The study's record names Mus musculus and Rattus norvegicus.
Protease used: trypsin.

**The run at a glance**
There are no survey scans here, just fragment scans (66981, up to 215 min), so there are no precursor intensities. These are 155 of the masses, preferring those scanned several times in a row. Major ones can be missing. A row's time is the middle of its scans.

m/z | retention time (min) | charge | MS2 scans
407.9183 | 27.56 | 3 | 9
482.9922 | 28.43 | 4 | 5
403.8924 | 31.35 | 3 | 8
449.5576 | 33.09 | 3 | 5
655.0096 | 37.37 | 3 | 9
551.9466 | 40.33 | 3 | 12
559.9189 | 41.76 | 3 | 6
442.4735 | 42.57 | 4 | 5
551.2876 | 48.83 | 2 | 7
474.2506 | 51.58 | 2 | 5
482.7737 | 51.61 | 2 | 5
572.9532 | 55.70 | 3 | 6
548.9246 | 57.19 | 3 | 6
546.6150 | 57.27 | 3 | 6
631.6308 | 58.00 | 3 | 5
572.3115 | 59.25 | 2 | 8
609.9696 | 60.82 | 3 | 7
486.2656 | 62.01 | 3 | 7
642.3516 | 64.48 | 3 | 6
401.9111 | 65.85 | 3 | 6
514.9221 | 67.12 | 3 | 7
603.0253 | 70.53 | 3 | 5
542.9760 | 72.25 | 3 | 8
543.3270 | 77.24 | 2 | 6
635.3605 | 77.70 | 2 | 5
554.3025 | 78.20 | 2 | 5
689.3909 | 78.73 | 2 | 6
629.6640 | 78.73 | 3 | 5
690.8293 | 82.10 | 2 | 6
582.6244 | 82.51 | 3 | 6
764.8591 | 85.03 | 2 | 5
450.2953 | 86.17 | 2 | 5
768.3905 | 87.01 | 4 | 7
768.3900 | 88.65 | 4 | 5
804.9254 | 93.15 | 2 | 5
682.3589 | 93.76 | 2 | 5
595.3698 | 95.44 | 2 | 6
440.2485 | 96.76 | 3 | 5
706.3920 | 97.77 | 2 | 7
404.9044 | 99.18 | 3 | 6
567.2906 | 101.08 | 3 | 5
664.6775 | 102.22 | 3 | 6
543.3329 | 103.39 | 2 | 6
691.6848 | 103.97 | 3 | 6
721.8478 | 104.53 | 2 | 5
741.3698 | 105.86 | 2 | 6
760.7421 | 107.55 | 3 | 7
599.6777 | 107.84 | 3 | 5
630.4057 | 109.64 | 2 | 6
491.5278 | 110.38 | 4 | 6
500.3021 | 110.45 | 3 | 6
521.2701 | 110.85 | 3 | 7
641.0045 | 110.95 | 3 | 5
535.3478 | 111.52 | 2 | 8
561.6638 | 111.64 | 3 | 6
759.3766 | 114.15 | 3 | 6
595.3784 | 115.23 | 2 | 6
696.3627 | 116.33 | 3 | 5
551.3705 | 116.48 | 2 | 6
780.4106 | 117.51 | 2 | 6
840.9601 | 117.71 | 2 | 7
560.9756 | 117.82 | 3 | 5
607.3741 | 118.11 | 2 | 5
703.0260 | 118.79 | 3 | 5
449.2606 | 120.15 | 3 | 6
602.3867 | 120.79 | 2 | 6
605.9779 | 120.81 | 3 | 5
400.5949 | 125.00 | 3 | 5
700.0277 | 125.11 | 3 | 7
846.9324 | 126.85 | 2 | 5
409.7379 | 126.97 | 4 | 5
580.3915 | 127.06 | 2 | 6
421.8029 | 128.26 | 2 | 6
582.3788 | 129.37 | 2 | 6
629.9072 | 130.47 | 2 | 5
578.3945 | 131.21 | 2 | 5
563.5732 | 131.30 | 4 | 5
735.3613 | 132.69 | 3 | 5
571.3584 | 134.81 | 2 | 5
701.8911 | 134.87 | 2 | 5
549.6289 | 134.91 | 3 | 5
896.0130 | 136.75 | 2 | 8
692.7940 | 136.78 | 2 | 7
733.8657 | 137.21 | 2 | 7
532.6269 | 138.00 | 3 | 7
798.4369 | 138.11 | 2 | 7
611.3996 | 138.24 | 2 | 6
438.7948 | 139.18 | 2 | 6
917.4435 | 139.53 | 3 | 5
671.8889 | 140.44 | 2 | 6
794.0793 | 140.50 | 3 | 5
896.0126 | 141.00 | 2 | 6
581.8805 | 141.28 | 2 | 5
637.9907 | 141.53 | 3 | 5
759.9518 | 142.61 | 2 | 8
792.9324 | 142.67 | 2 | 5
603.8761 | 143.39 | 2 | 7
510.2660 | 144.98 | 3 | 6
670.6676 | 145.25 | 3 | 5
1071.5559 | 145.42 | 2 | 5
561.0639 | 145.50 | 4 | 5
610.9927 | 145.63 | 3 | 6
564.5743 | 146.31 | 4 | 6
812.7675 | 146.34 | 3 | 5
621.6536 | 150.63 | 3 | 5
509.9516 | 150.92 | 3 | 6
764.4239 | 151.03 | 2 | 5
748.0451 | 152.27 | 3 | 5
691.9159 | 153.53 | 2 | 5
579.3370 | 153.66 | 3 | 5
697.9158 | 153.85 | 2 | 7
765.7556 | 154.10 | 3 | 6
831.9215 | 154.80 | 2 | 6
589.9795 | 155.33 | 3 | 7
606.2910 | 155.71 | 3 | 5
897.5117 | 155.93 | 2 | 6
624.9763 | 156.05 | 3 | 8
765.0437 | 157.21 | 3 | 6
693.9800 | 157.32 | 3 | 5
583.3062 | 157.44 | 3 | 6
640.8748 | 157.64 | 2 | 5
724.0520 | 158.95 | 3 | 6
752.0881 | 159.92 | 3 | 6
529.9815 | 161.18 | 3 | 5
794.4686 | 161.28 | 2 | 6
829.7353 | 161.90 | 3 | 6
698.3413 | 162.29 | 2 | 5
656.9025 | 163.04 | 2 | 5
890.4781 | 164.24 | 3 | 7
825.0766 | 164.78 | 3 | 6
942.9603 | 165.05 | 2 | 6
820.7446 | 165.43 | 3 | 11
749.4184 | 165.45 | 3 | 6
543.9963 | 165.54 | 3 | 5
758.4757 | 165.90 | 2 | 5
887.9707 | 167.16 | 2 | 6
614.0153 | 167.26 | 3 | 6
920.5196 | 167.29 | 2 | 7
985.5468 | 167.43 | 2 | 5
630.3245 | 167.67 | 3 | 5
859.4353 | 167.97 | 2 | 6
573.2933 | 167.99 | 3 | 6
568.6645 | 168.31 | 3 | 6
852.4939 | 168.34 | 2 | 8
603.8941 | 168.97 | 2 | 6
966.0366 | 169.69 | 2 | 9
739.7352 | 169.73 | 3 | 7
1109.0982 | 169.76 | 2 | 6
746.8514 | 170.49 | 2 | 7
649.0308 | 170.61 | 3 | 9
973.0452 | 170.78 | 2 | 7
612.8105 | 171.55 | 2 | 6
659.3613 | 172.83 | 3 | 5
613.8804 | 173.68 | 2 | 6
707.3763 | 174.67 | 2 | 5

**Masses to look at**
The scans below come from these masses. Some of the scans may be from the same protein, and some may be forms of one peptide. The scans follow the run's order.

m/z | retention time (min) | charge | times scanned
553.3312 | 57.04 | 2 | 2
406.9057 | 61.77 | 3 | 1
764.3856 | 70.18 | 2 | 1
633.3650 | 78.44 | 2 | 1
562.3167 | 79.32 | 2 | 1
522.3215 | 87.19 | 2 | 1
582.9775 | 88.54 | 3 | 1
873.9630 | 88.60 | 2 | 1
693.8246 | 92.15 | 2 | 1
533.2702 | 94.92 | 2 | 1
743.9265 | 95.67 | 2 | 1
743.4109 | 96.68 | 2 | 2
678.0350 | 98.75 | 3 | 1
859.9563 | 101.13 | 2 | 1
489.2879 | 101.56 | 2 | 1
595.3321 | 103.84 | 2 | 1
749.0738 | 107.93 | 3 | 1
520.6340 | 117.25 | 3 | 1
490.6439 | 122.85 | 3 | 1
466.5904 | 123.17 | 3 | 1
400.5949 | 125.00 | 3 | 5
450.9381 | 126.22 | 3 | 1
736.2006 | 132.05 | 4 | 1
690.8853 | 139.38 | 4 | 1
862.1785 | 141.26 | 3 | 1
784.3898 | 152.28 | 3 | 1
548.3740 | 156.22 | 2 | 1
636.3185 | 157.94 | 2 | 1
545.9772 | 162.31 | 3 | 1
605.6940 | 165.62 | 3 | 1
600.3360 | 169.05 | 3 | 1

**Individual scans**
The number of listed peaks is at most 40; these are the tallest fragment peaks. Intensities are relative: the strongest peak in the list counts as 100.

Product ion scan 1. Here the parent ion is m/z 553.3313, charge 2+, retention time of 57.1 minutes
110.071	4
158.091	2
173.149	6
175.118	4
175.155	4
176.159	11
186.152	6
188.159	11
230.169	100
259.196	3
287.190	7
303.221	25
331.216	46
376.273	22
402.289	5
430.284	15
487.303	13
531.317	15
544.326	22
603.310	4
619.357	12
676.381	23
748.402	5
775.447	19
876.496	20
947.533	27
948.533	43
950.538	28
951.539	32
Peak annotations: y(1) +R (175.118), b(1) +(tmt)-T (331.216), b(2) +V (430.284), b(4) +M(ox)V (676.381), b(5) +V (775.447), y(1)-NH3 (158.091), a(1) (303.221), a(2) (402.289), precursor-H2O++ (544.326), cleaved tag (230.169)
Assignment: (tmt)-TVM(ox)VVVGR
Match probability: 99%
Other possibilities: n/a
Protein: Ganglioside-induced differentiation-associated-protein 2 (Gdap2, Q66H63, Rattus norvegicus)

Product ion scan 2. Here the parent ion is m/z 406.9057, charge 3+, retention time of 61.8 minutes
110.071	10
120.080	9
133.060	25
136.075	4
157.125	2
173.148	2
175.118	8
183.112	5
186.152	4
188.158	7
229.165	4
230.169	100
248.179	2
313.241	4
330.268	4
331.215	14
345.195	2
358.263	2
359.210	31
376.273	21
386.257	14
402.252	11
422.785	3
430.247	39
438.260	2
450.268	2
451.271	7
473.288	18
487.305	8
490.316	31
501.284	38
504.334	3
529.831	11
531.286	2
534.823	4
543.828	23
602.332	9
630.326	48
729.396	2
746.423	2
Peak annotations: y(1) +N (133.060), y(2) +K(tmt) (490.316), b(1) +(tmt)-E (359.210), b(2) +A (430.247), b(3) +A (501.284), b(4) +E (630.326), b(5) +V (729.396), b(6)++ +K(tmt) (543.828), b(6)-H2O++ (534.823), a(1) (331.215), a(2) (402.252), a(3) (473.288), a(4) (602.332), cleaved tag (230.169)
Assignment: (tmt)-EAAEVK(tmt)N
Match probability: 99%
Other possibilities: n/a
Protein: Mitochondrial proton/calcium exchanger protein (Letm1, Q5XIN6, Rattus norvegicus)

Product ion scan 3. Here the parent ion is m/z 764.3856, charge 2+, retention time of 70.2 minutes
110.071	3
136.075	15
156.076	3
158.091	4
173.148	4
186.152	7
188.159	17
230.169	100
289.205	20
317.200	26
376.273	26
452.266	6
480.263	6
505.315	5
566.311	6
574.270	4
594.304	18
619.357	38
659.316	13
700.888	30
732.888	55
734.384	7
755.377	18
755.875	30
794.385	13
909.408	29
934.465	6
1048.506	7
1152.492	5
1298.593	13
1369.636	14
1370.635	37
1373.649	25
Peak annotations: y(1) +K(tmt) (376.273), y(2) +E (505.315), y(3) +N (619.357), y(4) +D (734.384), y(6) +AE (934.465), y(7) +N (1048.506), b(1) +(tmt)-S (317.200), b(2) +Y (480.263), b(3) +N (594.304), b(5) +AE (794.385), b(6) +D (909.408), b(8) +NE (1152.492), a(1) (289.205), a(2) (452.266), a(3) (566.311), precursor-H2O++ (755.377), precursor-NH3++ (755.875), imm. Y (136.075), cleaved tag (230.169)
Assignment: (tmt)-SYNAEDNEK(tmt)
Match probability: 99%
Other possibilities: n/a
Protein: CXXC motif containing zinc binding protein (Czib, Q498R7, Rattus norvegicus)

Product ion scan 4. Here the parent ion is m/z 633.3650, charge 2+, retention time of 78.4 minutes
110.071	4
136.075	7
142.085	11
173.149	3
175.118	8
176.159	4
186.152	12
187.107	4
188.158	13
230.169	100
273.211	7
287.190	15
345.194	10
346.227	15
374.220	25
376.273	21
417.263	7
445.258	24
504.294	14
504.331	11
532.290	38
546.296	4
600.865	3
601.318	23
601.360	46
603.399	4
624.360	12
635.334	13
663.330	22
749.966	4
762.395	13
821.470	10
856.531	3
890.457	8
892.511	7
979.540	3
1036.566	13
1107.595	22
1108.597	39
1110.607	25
Peak annotations: y(1) +K(tmt) (376.273), y(2) +Q (504.331), y(3) +V (603.399), y(5) +SM (821.470), y(6) +A (892.511), y(7) +S (979.540), b(1) +(tmt)-G (287.190), b(2) +S (374.220), b(3) +A (445.258), b(4) +S (532.290), b(5) +M (663.330), b(6) +V (762.395), b(7) +Q (890.457), a(2) (346.227), a(3) (417.263), a(4) (504.294), a(5) (635.334), precursor-H2O++ (624.360), cleaved tag (230.169)
Assignment: (tmt)-GSASMVQK(tmt)
Match probability: 99%
Other possibilities: n/a
Protein: CXXC motif containing zinc binding protein (Czib, Q498R7, Rattus norvegicus)

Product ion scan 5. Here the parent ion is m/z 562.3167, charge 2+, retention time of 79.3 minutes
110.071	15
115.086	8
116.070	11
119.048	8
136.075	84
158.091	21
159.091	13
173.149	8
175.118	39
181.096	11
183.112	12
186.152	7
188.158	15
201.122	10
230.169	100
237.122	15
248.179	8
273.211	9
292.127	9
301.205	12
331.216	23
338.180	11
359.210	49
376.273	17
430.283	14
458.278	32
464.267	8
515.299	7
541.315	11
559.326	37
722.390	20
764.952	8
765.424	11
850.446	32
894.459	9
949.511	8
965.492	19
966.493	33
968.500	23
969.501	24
Peak annotations: y(1) +R (175.118), y(6) (765.424), b(1) +(tmt)-E (359.210), b(2) +V (458.278), b(3) +T (559.326), b(4) +Y (722.390), b(5) +Q (850.446), b(6) +V (949.511), y(1)-NH3 (158.091), b(3)-H2O (541.315), a(1) (331.216), a(2) (430.283), internal VT-H2O (183.112), internal VT (201.122), internal YQ (292.127), imm. Y (136.075), cleaved tag (230.169)
Assignment: (tmt)-EVTYQVR
Match probability: 99%
Other possibilities: n/a
Protein: Beta-mannosidase (Manba, Q4FZV0, Rattus norvegicus)

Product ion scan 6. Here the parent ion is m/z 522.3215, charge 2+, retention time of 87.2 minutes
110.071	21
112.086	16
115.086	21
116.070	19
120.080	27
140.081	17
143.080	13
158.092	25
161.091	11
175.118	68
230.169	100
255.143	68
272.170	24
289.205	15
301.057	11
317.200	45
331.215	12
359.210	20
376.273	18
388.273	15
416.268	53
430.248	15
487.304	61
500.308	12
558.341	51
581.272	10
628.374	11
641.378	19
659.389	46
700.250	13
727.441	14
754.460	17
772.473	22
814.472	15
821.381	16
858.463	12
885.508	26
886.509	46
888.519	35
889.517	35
Peak annotations: y(1) +R (175.118), y(2) +P (272.170), y(6) (628.374), y(7) +V (727.441), b(1) +(tmt)-S (317.200), b(2) +V (416.268), b(3) +A (487.304), b(4) +A (558.341), b(5) +T (659.389), b(6) +I (772.473), y(1)-NH3 (158.092), y(2)-NH3 (255.143), b(5)-H2O (641.378), b(6)-H2O (754.460), a(1) (289.205), a(2) (388.273), internal AA-CO (115.086), internal AA (143.080), imm. R-NH3 (112.086), cleaved tag (230.169)
Assignment: (tmt)-SVAATIPR
Match probability: 99%
Other possibilities: n/a
Protein: GRB2-associated-binding protein 2 (Gab2, Q9EQH1, Rattus norvegicus)

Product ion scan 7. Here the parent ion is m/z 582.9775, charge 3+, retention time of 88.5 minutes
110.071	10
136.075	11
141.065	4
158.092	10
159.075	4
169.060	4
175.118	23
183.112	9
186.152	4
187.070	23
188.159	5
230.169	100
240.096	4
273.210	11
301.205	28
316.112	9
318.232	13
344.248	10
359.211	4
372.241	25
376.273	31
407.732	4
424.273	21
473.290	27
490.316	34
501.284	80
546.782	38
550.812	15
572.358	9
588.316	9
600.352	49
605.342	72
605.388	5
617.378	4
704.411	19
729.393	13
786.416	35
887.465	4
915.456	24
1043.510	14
Peak annotations: y(1) +K(tmt) (376.273), y(2) +N (490.316), y(3) +D (605.342), y(4) +V (704.411), b(1) +(tmt)-A (301.205), b(2) +A (372.241), b(3) +E (501.284), b(4) +V (600.352), b(5) +E (729.393), b(6) +G (786.416), b(7) +E (915.456), b(8) +Q (1043.510), y(3)-NH3 (588.316), y(5)-H2O++ (407.732), a(1) (273.210), a(2) (344.248), a(3) (473.290), a(4) (572.358), a(7) (887.465), internal EG-CO (159.075), internal EG-H2O (169.060), internal EG (187.070), internal EGE (316.112), cleaved tag (230.169)
Assignment: (tmt)-AAEVEGEQVDNK(tmt)
Match probability: 99%
Other possibilities: n/a
Protein: Mitochondrial proton/calcium exchanger protein (Letm1, Q5XIN6, Rattus norvegicus)

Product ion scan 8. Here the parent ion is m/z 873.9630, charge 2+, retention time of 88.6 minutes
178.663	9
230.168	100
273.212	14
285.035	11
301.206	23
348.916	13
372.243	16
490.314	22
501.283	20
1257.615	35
The same neutral mass as scan 7, at another charge and at about the same time. Recurring here: that scan's b(1), b(2), b(3) and y(2).
Peak annotations: y(2) +NK(tmt) (490.314), b(1) +(tmt)-A (301.206), b(2) +A (372.243), b(3) +E (501.283), b(10) (1257.615), a(1) (273.212), cleaved tag (230.168)
Assignment: (tmt)-AAEVEGEQVDNK(tmt)
Match probability: 90%
Other possibilities: n/a
Protein: Mitochondrial proton/calcium exchanger protein (Letm1, Q5XIN6, Rattus norvegicus)

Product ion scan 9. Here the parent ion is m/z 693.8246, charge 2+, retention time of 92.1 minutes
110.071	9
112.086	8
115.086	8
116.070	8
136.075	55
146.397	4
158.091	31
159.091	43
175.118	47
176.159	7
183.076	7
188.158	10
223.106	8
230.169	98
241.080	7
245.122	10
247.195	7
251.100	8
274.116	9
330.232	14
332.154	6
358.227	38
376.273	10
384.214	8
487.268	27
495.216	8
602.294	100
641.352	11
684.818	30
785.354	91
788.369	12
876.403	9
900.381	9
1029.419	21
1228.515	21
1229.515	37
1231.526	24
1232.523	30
Peak annotations: y(1) +R (175.118), y(6) (785.354), y(7) +D (900.381), y(8) +E (1029.419), b(1) +(tmt)-Q (358.227), b(2) +E (487.268), b(3) +D (602.294), b(4) +W (788.369), y(1)-NH3 (158.091), y(2)-NH3 (245.122), y(3)-NH3 (332.154), y(4)-NH3 (495.216), a(1) (330.232), precursor-H2O++ (684.818), internal SY-CO (223.106), internal SY (251.100), internal WS (274.116), imm. R-NH3 (112.086), imm. Y (136.075), imm. W (159.091), cleaved tag (230.169)
Assignment: (tmt)-QEDWSYSSR
Match probability: 99%
Other possibilities: n/a
Protein: Beta-mannosidase (Manba, Q4FZV0, Rattus norvegicus)

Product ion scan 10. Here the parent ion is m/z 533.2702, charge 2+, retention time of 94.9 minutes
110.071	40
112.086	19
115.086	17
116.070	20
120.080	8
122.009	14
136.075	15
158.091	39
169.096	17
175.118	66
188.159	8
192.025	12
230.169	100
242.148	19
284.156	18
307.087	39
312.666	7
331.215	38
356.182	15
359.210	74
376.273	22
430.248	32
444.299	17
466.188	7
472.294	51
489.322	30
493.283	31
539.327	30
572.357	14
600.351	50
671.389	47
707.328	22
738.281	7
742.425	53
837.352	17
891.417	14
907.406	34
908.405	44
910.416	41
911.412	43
Peak annotations: y(1) +R (175.118), y(4) +AAC(mmts) (466.188), y(6) +LQ (707.328), b(1) +(tmt)-E (359.210), b(2) +L (472.294), b(3) +Q (600.351), b(4) +A (671.389), b(5) +A (742.425), b(6) +C(mmts) (891.417), y(1)-NH3 (158.091), y(2)-NH3 (307.087), a(1) (331.215), a(2) (444.299), a(3) (572.357), internal LQ (242.148), imm. R-NH3 (112.086), cleaved tag (230.169)
Assignment: (tmt)-ELQAAC(mmts)R
Match probability: 99%
Other possibilities: n/a
Protein: Mitochondrial proton/calcium exchanger protein (Letm1, Q5XIN6, Rattus norvegicus) (or a close relative)

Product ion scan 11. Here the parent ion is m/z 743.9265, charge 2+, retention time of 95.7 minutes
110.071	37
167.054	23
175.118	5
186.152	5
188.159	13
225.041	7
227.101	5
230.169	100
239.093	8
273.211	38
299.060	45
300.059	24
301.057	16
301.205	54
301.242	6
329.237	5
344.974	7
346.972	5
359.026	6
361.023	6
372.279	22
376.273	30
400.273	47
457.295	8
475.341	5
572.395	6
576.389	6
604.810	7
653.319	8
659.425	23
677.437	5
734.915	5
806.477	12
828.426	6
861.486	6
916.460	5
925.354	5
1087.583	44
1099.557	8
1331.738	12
Peak annotations: y(1) +K(tmt) (376.273), y(2) +V (475.341), y(3) +P (572.395), y(4) +S (659.425), y(6) +SD (861.486), y(8) +PE (1087.583), b(1) +(tmt)-A (301.205), b(2) +V (400.273), b(6) (828.426), a(1) (273.211), a(2) (372.279), precursor-H2O++ (734.915), internal PE (227.101), cleaved tag (230.169)
Assignment: (tmt)-AVPESDSPVK(tmt)
Match probability: 99%
Other possibilities: n/a
Protein: DNA ligase 1 (Lig1, Q9JHY8, Rattus norvegicus)

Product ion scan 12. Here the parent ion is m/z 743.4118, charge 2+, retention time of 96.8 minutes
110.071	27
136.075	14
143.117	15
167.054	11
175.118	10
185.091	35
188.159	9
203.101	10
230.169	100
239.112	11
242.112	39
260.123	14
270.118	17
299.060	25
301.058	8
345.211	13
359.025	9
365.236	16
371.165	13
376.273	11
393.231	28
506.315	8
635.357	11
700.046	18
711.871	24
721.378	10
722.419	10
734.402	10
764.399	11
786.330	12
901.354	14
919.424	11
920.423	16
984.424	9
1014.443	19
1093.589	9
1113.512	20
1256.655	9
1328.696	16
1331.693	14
Peak annotations: y(1) +K(tmt) (376.273), y(5) (722.419), y(8) +IEE (1093.589), b(1) +(tmt)-Y (393.231), b(2) +I (506.315), b(3) +E (635.357), b(4) +E (764.399), a(1) (365.236), precursor-H2O++ (734.402), imm. Y (136.075), cleaved tag (230.169)
Assignment: (tmt)-YIEESTASK(tmt)
Match probability: 99%
Other possibilities: n/a
Protein: Mitochondrial proton/calcium exchanger protein (Letm1, Q5XIN6, Rattus norvegicus)

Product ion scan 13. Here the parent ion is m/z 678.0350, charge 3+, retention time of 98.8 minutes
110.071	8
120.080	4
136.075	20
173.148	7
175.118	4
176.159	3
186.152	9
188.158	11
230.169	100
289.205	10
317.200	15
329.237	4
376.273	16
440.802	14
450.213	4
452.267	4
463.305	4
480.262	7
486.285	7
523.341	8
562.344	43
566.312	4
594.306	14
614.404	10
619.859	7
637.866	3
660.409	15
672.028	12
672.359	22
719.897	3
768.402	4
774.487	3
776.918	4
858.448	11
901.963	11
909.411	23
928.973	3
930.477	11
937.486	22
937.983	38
Relative to scan 3, this peptide measures about 504.33 Da heavier. Recurring here: that scan's b(1), b(2), b(3), b(6) and y(1).
Peak annotations: y(1) +K(tmt) (376.273), y(2) +F (523.341), y(3)++ +K(tmt) (440.802), y(5)++ +NE (562.344), y(6)++ +D (619.859), y(8)++ +AE (719.897), y(9)++ +N (776.918), y(10)++ +Y (858.448), b(1) +(tmt)-S (317.200), b(2) +Y (480.262), b(3) +N (594.306), b(6) +AED (909.411), y(9)-NH3++ (768.402), a(1) (289.205), a(2) (452.267), a(3) (566.312), precursor-H2O+++ (672.028), precursor-NH3+++ (672.359), imm. F (120.080), imm. Y (136.075), cleaved tag (230.169)
Assignment: (tmt)-SYNAEDNEK(tmt)FK(tmt)
Match probability: 99%
Other possibilities: n/a
Protein: CXXC motif containing zinc binding protein (Czib, Q498R7, Rattus norvegicus)

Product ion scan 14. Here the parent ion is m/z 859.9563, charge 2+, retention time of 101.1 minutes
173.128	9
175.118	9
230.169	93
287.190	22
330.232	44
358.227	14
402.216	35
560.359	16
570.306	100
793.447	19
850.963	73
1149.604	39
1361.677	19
Peak annotations: y(3) +PSK(tmt) (560.359), y(8) (1149.604), y(10) +PD (1361.677), b(1) +(tmt)-G (287.190), b(2) +A (358.227), b(4) +PD (570.306), a(2) (330.232), cleaved tag (230.169)
Assignment: (tmt)-GAPDPTNYNPSK(tmt)
Match probability: 85%
Other possibilities: n/a
Protein: DNA ligase 1 (Lig1, Q9JHY8, Rattus norvegicus)

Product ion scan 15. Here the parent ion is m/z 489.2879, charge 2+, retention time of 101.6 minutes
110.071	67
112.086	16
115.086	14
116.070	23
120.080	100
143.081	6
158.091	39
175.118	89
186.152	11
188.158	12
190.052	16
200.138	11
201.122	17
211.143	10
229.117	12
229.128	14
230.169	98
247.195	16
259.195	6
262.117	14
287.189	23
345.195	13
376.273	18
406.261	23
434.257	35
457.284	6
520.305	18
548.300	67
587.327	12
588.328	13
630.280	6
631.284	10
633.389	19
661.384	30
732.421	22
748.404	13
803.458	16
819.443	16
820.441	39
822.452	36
Peak annotations: y(1) +R (175.118), b(1) +(tmt)-G (287.189), b(2) +F (434.257), b(3) +N (548.300), b(4) +L (661.384), b(5) +A (732.421), b(6) +A (803.458), y(1)-NH3 (158.091), y(2)-NH3 (229.128), a(1) (259.195), a(2) (406.261), a(3) (520.305), a(4) (633.389), internal AA-CO (115.086), internal AA (143.081), internal FN (262.117), imm. R-NH3 (112.086), imm. F (120.080), cleaved tag (230.169)
Assignment: (tmt)-GFNLAAR
Match probability: 98%
Other possibilities: n/a
Protein: Ganglioside-induced differentiation-associated-protein 2 (Gdap2, Q66H63, Rattus norvegicus)

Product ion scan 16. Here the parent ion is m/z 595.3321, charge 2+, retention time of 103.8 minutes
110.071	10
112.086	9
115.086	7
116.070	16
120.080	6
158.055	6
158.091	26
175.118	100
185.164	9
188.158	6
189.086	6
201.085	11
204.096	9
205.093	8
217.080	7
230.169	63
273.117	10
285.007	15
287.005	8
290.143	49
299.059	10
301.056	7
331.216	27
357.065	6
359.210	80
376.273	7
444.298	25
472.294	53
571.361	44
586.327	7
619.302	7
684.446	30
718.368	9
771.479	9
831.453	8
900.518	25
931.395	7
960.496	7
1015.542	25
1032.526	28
Peak annotations: y(1) +R (175.118), y(2) +D (290.143), y(5) +LSE (619.302), y(6) +V (718.368), y(7) +I (831.453), b(1) +(tmt)-E (359.210), b(2) +I (472.294), b(3) +V (571.361), b(4) +L (684.446), b(5) +S (771.479), b(6) +E (900.518), b(7) +D (1015.542), y(1)-NH3 (158.091), y(2)-NH3 (273.117), a(1) (331.216), a(2) (444.298), precursor-H2O++ (586.327), internal SE-CO (189.086), internal SE (217.080), imm. R-NH3 (112.086), cleaved tag (230.169)
Assignment: (tmt)-EIVLSEDR
Match probability: 98%
Other possibilities: n/a
Protein: Beta-mannosidase (Manba, Q4FZV0, Rattus norvegicus) (or a close relative)

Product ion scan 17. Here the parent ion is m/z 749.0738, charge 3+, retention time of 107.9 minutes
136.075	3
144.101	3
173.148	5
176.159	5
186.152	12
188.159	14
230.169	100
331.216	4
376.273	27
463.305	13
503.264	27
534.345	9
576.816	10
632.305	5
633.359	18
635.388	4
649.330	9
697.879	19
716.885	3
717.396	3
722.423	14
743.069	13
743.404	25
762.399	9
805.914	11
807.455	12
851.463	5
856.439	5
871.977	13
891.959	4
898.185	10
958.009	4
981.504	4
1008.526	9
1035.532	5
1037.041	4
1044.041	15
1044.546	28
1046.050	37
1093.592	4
Compared with scan 12, this peptide measures about 759.39 Da heavier. The peaks in common include that scan's y(1), y(5) and y(8).
Peak annotations: y(1) +K(tmt) (376.273), y(2) +S (463.305), y(3) +A (534.345), y(4) +T (635.388), y(5) +S (722.423), y(6) +E (851.463), y(8) +IE (1093.592), y(10)++ +K(tmt)Y (807.455), y(11)++ +E (871.977), y(13)++ +GD (958.009), b(1) +(tmt)-T (331.216), b(3) +GD (503.264), b(4) +E (632.305), b(6)++ +K(tmt)Y (576.816), b(7)++ +I (633.359), b(8)++ +E (697.879), b(9)++ +E (762.399), b(10)++ +S (805.914), b(11)++ +T (856.439), b(12)++ +A (891.959), precursor-H2O+++ (743.069), precursor-NH3+++ (743.404), imm. Y (136.075), cleaved tag (230.169)
Assignment: (tmt)-TGDEK(tmt)YIEESTASK(tmt)
Match probability: 99%
Other possibilities: n/a
Protein: Mitochondrial proton/calcium exchanger protein (Letm1, Q5XIN6, Rattus norvegicus)

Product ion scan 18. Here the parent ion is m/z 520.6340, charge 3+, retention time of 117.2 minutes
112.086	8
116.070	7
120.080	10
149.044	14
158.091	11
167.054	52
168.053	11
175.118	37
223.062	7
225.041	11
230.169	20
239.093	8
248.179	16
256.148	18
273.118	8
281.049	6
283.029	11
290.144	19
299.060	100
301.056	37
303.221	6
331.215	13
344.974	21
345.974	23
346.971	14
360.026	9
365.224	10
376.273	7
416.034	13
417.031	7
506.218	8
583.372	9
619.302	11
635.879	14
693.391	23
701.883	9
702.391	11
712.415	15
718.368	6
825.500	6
Relative to scan 16, this peptide measures about 370.23 Da heavier. Shared peaks include scan 16's y(1), y(2), y(5) and y(6).
Peak annotations: y(1) +R (175.118), y(2) +D (290.144), y(4) +SE (506.218), y(5) +L (619.302), y(6) +V (718.368), b(1) +(tmt)-T (331.215), b(4)++ +IRE (365.224), b(9)++ (635.879), b(10)++ +D (693.391), y(1)-NH3 (158.091), y(2)-NH3 (273.118), b(3)-NH3 (583.372), b(4)-NH3 (712.415), b(5)-NH3 (825.500), a(1) (303.221), imm. R-NH3 (112.086), cleaved tag (230.169)
Assignment: (tmt)-TIREIVLSEDR
Match probability: 99%
Other possibilities: n/a
Protein: Beta-mannosidase (Manba, Q4FZV0, Rattus norvegicus)

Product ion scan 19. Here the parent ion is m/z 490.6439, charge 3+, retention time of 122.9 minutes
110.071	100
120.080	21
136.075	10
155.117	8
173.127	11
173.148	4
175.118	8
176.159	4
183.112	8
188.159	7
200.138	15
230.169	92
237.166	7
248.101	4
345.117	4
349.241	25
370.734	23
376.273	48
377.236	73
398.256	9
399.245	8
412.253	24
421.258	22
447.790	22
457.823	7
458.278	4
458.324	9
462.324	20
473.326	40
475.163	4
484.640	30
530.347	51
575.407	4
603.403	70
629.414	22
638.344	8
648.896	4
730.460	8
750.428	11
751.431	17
Peak annotations: y(1) +K(tmt) (376.273), y(2) +P (473.326), y(2)++ (237.166), y(3) +G (530.347), y(4) +V (629.414), y(5) +T (730.460), b(1) +(tmt)-F (377.236), b(3) +II (603.403), b(4)++ +H (370.734), b(5)++ +T (421.258), b(5)-H2O++ (412.253), a(1) (349.241), a(2) (462.324), a(3) (575.407), precursor-H2O+++ (484.640), imm. H (110.071), imm. F (120.080), cleaved tag (230.169)
Assignment: (tmt)-FIIHTVGPK(tmt)
Match probability: 99%
Other possibilities: n/a
Protein: Ganglioside-induced differentiation-associated-protein 2 (Gdap2, Q66H63, Rattus norvegicus)

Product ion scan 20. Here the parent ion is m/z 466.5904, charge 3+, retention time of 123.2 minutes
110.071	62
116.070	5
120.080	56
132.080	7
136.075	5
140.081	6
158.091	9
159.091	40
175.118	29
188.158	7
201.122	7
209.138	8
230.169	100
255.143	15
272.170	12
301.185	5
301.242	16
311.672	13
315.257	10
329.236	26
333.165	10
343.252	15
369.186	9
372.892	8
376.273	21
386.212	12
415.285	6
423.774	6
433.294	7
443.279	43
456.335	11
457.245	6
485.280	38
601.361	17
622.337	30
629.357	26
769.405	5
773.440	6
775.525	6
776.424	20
Peak annotations: y(1) +R (175.118), y(2) +P (272.170), y(3) +N (386.212), y(4) +V (485.280), y(5) +H (622.337), y(5)++ (311.672), y(6) +F (769.405), b(1) +(tmt)-V (329.236), b(2) +N (443.279), b(3) +W (629.357), b(4) +F (776.424), b(5)++ +H (457.245), y(1)-NH3 (158.091), y(2)-NH3 (255.143), y(3)-NH3 (369.186), a(1) (301.242), a(2) (415.285), a(3) (601.361), imm. H (110.071), imm. F (120.080), imm. W (159.091), cleaved tag (230.169)
Assignment: (tmt)-VNWFHVNPR
Match probability: 99%
Other possibilities: n/a
Protein: Beta-mannosidase (Manba, Q4FZV0, Rattus norvegicus)

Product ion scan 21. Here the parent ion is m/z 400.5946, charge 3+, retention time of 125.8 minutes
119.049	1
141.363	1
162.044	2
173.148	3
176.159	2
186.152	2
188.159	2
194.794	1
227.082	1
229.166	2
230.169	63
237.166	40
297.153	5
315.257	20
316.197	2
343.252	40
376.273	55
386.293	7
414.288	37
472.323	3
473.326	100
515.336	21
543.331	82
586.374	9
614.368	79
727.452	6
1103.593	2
Peak annotations: y(1) +K(tmt) (376.273), y(2) +P (473.326), y(2)++ (237.166), b(1) +(tmt)-L (343.252), b(2) +A (414.288), b(3) +E (543.331), b(4) +A (614.368), b(5) +L (727.452), a(1) (315.257), a(2) (386.293), a(3) (515.336), a(4) (586.374), cleaved tag (230.169)
Assignment: (tmt)-LAEALPK(tmt)
Match probability: 90%
Other possibilities: (tmt)-IAAEIPK(tmt) (10%)
More than one peptide fits the precursor and some of the fragments.
Protein: Transcription factor BTF3 (Btf3, Q64152, Mus musculus)

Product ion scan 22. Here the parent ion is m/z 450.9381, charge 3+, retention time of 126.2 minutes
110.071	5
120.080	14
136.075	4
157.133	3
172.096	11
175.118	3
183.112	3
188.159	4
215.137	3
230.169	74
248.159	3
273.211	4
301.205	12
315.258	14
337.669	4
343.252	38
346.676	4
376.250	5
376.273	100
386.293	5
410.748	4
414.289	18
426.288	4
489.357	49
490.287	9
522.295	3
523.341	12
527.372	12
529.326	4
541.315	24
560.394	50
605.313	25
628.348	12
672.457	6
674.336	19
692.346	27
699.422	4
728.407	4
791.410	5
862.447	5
Peak annotations: y(1) +K(tmt) (376.273), y(2) +L (489.357), y(3) +A (560.394), b(1) +(tmt)-L (343.252), b(2) +M(ox) (490.287), b(3) +D (605.313), b(4) +S (692.346), b(5) +V (791.410), b(6) +A (862.447), b(2)-CH4SO (426.288), b(3)-CH4SO (541.315), b(4)-CH4SO (628.348), b(4)-H2O (674.336), a(1) (315.258), cleaved tag (230.169)
Assignment: (tmt)-LM(ox)DSVALK(tmt)
Match probability: 99%
Other possibilities: n/a
Protein: CXXC motif containing zinc binding protein (Czib, Q498R7, Rattus norvegicus)

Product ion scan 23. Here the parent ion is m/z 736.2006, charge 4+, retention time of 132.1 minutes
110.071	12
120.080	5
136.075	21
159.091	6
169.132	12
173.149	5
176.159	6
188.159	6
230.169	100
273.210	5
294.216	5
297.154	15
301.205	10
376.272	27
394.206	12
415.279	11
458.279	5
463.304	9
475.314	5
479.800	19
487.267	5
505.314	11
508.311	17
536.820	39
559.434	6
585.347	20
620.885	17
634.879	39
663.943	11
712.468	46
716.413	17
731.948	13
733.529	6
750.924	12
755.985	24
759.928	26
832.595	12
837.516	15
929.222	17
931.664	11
Peak annotations: y(1) +K(tmt) (376.272), y(2) +K(tmt) (733.529), y(3) +V (832.595), y(4) +V (931.664), y(8)++ (663.943), y(9)++ +P (712.468), y(9)+++ (475.314), y(10)++ +S (755.985), y(11)++ +Y (837.516), b(1)++ +(tmt)-K(tmt) (294.216), b(3)++ +LE (415.279), b(4)++ +E (479.800), b(5)++ +G (508.311), b(6)++ +G (536.820), b(7)++ +P (585.347), b(8)++ +V (634.879), b(9)++ +Y (716.413), b(10)++ +S (759.928), b(10)-H2O++ (750.924), a(1) (559.434), precursor-NH3++++ (731.948), internal PAQ (297.154), internal PPAQ (394.206), imm. Y (136.075), cleaved tag (230.169)
Assignment: (tmt)-K(tmt)LEEGGPVYSPPAQVVVK(tmt)K(tmt)
Match probability: 99%
Other possibilities: n/a
Protein: Mitochondrial proton/calcium exchanger protein (Letm1, Q5XIN6, Rattus norvegicus)

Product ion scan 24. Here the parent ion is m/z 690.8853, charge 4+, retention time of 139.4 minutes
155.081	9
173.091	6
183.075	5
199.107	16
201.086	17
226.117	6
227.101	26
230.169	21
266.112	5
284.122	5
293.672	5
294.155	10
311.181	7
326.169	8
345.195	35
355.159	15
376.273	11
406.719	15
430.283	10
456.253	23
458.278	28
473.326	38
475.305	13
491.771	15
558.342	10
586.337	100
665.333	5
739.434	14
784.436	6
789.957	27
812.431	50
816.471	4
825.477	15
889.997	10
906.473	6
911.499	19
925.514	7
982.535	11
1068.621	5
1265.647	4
Peak annotations: y(1) +K(tmt) (376.273), y(2) +P (473.326), y(8) (1068.621), y(12)++ (739.434), y(13)++ +T (789.957), y(14)++ +A (825.477), y(15)++ +E (889.997), y(16)++ +A (925.514), b(1) +(tmt)-D (345.195), b(2) +I (458.278), b(3) +Q (586.337), b(5) +PE (812.431), b(6) +V (911.499), b(7) +A (982.535), y(14)-H2O++ (816.471), b(10)-H2O (1265.647), a(2) (430.283), a(3) (558.342), a(5) (784.436), internal PG (155.081), internal AT (173.091), internal AE-H2O (183.075), internal PE-CO (199.107), internal AE (201.086), internal QP (226.117), internal PE (227.101), internal PGR (311.181), internal PEV (326.169), internal QPE (355.159), cleaved tag (230.169)
Assignment: (tmt)-DIQPEVAEATVPGRPGAELQPK(tmt)
Match probability: 99%
Other possibilities: n/a
Protein: Mitochondrial proton/calcium exchanger protein (Letm1, Q5XIN6, Rattus norvegicus)

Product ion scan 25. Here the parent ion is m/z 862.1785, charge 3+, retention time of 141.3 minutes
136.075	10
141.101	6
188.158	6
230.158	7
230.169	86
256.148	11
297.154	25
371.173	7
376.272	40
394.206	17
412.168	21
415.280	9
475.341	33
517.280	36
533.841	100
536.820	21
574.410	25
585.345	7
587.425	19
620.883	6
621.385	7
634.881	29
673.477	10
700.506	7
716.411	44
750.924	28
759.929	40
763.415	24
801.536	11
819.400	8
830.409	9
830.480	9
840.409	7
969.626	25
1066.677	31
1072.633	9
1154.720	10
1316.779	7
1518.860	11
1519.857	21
Relative to scan 23, the neutral mass is about 357.26 Da lighter. The peaks in common include that scan's b(3)++, b(6)++, b(7)++, b(8)++, b(9)++, b(10)++ and y(1). Moved by the same mass, divided by the ion's charge: scan 23's y(3) to 475.341 (y(2) here), y(4) to 574.410 (y(3) here), y(9)++ to 533.841 (y(8)++ here).
Peak annotations: y(1) +K(tmt) (376.272), y(2) +V (475.341), y(3) +V (574.410), y(4) +V (673.477), y(5) +Q (801.536), y(7) +PA (969.626), y(8) +P (1066.677), y(8)++ (533.841), y(10) +YS (1316.779), b(1) +(tmt)-K(tmt) (587.425), b(2) +L (700.506), b(3)++ +E (415.280), b(6) +EGG (1072.633), b(6)++ (536.820), b(7)++ +P (585.345), b(8)++ +V (634.881), b(9)++ +Y (716.411), b(10) +S (1518.860), b(10)++ (759.929), b(10)-H2O++ (750.924), internal PAQ (297.154), internal PPAQ (394.206), imm. Y (136.075), cleaved tag (230.169)
Assignment: (tmt)-K(tmt)LEEGGPVYSPPAQVVVK(tmt)
Match probability: 99%
Other possibilities: n/a
Protein: Mitochondrial proton/calcium exchanger protein (Letm1, Q5XIN6, Rattus norvegicus)

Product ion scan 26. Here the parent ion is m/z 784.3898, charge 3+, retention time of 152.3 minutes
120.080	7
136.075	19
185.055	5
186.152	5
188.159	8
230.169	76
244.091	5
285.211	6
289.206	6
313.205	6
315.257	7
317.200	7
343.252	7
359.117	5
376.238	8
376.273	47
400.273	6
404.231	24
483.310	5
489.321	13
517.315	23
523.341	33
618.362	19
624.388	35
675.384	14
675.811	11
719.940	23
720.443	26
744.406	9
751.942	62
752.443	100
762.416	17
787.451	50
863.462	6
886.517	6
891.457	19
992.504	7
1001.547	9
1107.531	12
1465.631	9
Peak annotations: y(1) +K(tmt) (376.273), y(2) +F (523.341), y(3) +T (624.388), y(4) +Y (787.451), y(5) +V (886.517), y(6) +D (1001.547), b(1) +(tmt)-S (317.200), b(2) +S (404.231), b(3) +L (517.315), b(4) +T (618.362), b(5) +G (675.384), b(6) +S (762.416), b(7) +E (891.457), b(8) +T (992.504), b(9) +D (1107.531), b(12) +NED (1465.631), b(6)-H2O (744.406), a(1) (289.206), a(2) (376.238), a(3) (489.321), a(7) (863.462), internal NE (244.091), internal DNE (359.117), imm. F (120.080), imm. Y (136.075), cleaved tag (230.169)
Assignment: (tmt)-SSLTGSETDNEDVYTFK(tmt)
Match probability: 99%
Other possibilities: n/a
Protein: GRB2-associated-binding protein 2 (Gab2, Q9EQH1, Rattus norvegicus)

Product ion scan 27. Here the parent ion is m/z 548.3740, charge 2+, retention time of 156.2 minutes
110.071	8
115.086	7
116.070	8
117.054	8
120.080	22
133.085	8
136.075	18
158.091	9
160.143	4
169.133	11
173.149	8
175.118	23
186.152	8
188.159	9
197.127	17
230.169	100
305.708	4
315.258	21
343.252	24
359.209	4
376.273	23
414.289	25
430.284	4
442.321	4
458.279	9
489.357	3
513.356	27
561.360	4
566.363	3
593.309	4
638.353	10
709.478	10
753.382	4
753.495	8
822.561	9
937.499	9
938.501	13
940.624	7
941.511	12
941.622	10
Peak annotations: y(1) +R (175.118), y(7) (753.495), b(1) +(tmt)-I (343.252), b(2) +A (414.289), b(3) +V (513.356), b(5) +PV (709.478), b(6) +L (822.561), y(1)-NH3 (158.091), y(5)-NH3 (566.363), a(1) (315.258), cleaved tag (230.169)
Assignment: (tmt)-IAVPVLVR
Match probability: 99%
Other possibilities: n/a
Protein: Homeobox protein Nkx-2.5 (Nkx2-5, O35767, Rattus norvegicus)

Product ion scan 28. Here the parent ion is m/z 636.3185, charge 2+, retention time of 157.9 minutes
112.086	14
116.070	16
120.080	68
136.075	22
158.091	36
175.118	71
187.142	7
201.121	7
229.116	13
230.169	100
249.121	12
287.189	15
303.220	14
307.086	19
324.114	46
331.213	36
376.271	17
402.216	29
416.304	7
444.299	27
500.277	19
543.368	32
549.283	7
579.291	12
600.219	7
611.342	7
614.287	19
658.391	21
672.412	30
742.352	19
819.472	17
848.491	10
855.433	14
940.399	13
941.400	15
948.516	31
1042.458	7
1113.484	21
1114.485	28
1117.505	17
Peak annotations: y(1) +R (175.118), y(2) +C(mmts) (324.114), y(4) +FE (600.219), b(1) +(tmt)-T (331.213), b(2) +I (444.299), b(3) +V (543.368), b(4) +E (672.412), b(5) +F (819.472), b(6) +E (948.516), y(1)-NH3 (158.091), y(2)-NH3 (307.086), a(1) (303.220), a(2) (416.304), internal VE-CO (201.121), internal VE (229.116), imm. R-NH3 (112.086), imm. F (120.080), cleaved tag (230.169)
Assignment: (tmt)-TIVEFEC(mmts)R
Match probability: 99%
Other possibilities: n/a
Protein: CXXC motif containing zinc binding protein (Czib, Q498R7, Rattus norvegicus)

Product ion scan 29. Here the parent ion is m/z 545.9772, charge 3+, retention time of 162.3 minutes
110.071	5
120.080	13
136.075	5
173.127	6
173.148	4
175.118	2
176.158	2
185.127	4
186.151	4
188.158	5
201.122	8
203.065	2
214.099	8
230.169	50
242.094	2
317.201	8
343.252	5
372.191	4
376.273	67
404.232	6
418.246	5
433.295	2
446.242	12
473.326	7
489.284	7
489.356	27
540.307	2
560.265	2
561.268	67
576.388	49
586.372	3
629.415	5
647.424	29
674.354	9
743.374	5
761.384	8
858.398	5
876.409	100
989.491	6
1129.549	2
Peak annotations: y(1) +K(tmt) (376.273), y(2) +L (489.356), y(3) +S (576.388), y(4) +A (647.424), b(1) +(tmt)-S (317.201), b(2) +E (446.242), b(3) +D (561.268), b(4) +L (674.354), b(5) +S (761.384), b(6) +D (876.409), b(7) +I (989.491), y(4)-H2O (629.415), b(5)-H2O (743.374), b(6)-H2O (858.398), b(9)-H2O (1129.549), a(2) (418.246), internal LS-CO (173.127), internal IA (185.127), internal LS (201.122), internal SD (203.065), cleaved tag (230.169)
Assignment: (tmt)-SEDLSDIASLK(tmt)
Match probability: 99%
Other possibilities: n/a
Protein: Ganglioside-induced differentiation-associated-protein 2 (Gdap2, Q66H63, Rattus norvegicus)

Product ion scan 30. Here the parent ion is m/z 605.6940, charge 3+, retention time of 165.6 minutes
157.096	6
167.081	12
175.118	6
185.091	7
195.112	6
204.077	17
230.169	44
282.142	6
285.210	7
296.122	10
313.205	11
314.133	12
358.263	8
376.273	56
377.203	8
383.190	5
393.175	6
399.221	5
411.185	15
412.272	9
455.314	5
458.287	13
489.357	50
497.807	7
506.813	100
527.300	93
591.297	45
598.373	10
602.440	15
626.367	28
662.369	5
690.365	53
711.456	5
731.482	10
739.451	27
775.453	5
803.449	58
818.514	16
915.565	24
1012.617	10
Peak annotations: y(1) +K(tmt) (376.273), y(2) +L (489.357), y(3) +I (602.440), y(4) +E (731.482), y(5) +S (818.514), y(6) +P (915.565), y(6)++ (458.287), y(7) +P (1012.617), y(7)++ (506.813), b(1) +(tmt)-M(ox) (377.203), b(3) +VD (591.297), b(4) +V (690.365), b(5) +I (803.449), y(1)-H2O (358.263), y(7)-H2O++ (497.807), b(2)-CH4SO (412.272), b(3)-CH4SO (527.300), b(4)-CH4SO (626.367), b(5)-CH4SO (739.451), a(4) (662.369), a(5) (775.453), internal PS-CO (157.096), internal PS-H2O (167.081), internal PS (185.091), internal PP (195.112), internal PPS (282.142), internal PSE-H2O (296.122), internal PSE (314.133), internal PPSE (411.185), cleaved tag (230.169)
Assignment: (tmt)-M(ox)VDVIPPSEILK(tmt)
Match probability: 99%
Other possibilities: n/a
Protein: Mitochondrial proton/calcium exchanger protein (Letm1, Q5XIN6, Rattus norvegicus)

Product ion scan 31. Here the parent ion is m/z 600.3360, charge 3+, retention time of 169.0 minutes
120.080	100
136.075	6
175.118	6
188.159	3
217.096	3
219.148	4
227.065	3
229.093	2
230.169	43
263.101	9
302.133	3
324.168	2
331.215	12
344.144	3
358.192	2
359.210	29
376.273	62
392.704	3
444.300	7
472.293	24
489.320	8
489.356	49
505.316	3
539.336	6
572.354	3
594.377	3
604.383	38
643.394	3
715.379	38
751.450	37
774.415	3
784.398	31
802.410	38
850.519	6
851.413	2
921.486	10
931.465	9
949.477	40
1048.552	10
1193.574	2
Peak annotations: y(1) +K(tmt) (376.273), y(2) +I (489.356), y(3) +D (604.383), y(4) +F (751.450), y(5) +V (850.519), b(1) +(tmt)-E (359.210), b(2) +L (472.293), b(4) +QD (715.379), b(5) +S (802.410), b(6) +F (949.477), b(7) +V (1048.552), b(5)-H2O (784.398), b(6)-H2O (931.465), a(1) (331.215), a(2) (444.300), a(3) (572.354), a(5) (774.415), a(6) (921.486), internal FD (263.101), imm. F (120.080), cleaved tag (230.169)
Assignment: (tmt)-ELQDSFVFDIK(tmt)
Match probability: 99%
Other possibilities: n/a
Protein: GRB2-associated-binding protein 2 (Gab2, Q9EQH1, Rattus norvegicus)

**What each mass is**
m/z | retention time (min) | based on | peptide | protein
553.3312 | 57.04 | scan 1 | (tmt)-TVM(ox)VVVGR | Gdap2
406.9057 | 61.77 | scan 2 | (tmt)-EAAEVK(tmt)N | Letm1
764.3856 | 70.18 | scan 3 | (tmt)-SYNAEDNEK(tmt) | Czib
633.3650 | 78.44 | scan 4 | (tmt)-GSASMVQK(tmt) | Czib
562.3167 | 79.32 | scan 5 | (tmt)-EVTYQVR | Manba
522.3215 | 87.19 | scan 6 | (tmt)-SVAATIPR | Gab2
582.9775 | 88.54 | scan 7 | (tmt)-AAEVEGEQVDNK(tmt) | Letm1
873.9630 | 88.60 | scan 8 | (tmt)-AAEVEGEQVDNK(tmt) | Letm1
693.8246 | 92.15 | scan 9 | (tmt)-QEDWSYSSR | Manba
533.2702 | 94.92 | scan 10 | (tmt)-ELQAAC(mmts)R | Letm1 (or a close relative)
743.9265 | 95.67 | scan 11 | (tmt)-AVPESDSPVK(tmt) | Lig1
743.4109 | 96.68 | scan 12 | (tmt)-YIEESTASK(tmt) | Letm1
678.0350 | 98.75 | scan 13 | (tmt)-SYNAEDNEK(tmt)FK(tmt) | Czib
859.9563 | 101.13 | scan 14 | (tmt)-GAPDPTNYNPSK(tmt) | Lig1
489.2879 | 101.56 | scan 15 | (tmt)-GFNLAAR | Gdap2
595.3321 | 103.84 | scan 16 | (tmt)-EIVLSEDR | Manba (or a close relative)
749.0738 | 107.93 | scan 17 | (tmt)-TGDEK(tmt)YIEESTASK(tmt) | Letm1
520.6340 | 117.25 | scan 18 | (tmt)-TIREIVLSEDR | Manba
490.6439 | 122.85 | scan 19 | (tmt)-FIIHTVGPK(tmt) | Gdap2
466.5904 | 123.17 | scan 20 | (tmt)-VNWFHVNPR | Manba
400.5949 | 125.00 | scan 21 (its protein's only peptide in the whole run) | (tmt)-LAEALPK(tmt) | Btf3 (rests on one peptide)
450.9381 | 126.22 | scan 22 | (tmt)-LM(ox)DSVALK(tmt) | Czib
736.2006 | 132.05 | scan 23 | (tmt)-K(tmt)LEEGGPVYSPPAQVVVK(tmt)K(tmt) | Letm1
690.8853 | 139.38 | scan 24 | (tmt)-DIQPEVAEATVPGRPGAELQPK(tmt) | Letm1
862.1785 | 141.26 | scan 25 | (tmt)-K(tmt)LEEGGPVYSPPAQVVVK(tmt) | Letm1
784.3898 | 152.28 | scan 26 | (tmt)-SSLTGSETDNEDVYTFK(tmt) | Gab2
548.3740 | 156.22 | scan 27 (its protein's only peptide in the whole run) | (tmt)-IAVPVLVR | Nkx2-5 (rests on one peptide)
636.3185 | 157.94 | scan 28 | (tmt)-TIVEFEC(mmts)R | Czib
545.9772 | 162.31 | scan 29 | (tmt)-SEDLSDIASLK(tmt) | Gdap2
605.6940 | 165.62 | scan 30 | (tmt)-M(ox)VDVIPPSEILK(tmt) | Letm1
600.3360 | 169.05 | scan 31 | (tmt)-ELQDSFVFDIK(tmt) | Gab2

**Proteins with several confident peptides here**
- Scans 1, 15, 19 and 29: 4 peptides of Ganglioside-induced differentiation-associated-protein 2 (Gdap2, Q66H63, Rattus norvegicus). These scans cover residues 117-132, 328-338 and 351-358 of its 497 residues.
- Scans 2, 7, 8, 10, 12, 17, 23, 24, 25 and 30: 9 peptides of Mitochondrial proton/calcium exchanger protein (Letm1, Q5XIN6, Rattus norvegicus). These scans cover residues 132-150, 373-379, 451-462, 492-525, 592-605 and 733-739 of its 739 residues. 1 of the peptides could also come from a close relative.
- Scans 3, 4, 13, 22 and 28: 5 peptides of CXXC motif containing zinc binding protein (Czib, Q498R7, Rattus norvegicus). These scans cover residues 48-55, 59-66 and 85-103 of its 160 residues.
- Scans 5, 9, 16, 18 and 20: 5 peptides of Beta-mannosidase (Manba, Q4FZV0, Rattus norvegicus). These scans cover residues 435-441, 464-472, 488-498 and 572-580 of its 881 residues. 1 of the peptides could also come from a close relative.
- Scans 6, 26 and 31: 3 peptides of GRB2-associated-binding protein 2 (Gab2, Q9EQH1, Rattus norvegicus). These scans cover residues 81-91, 277-293 and 378-385 of its 665 residues.
- Scans 11 and 14: 2 peptides of DNA ligase 1 (Lig1, Q9JHY8, Rattus norvegicus). These scans cover residues 46-55 and 259-270 of its 918 residues.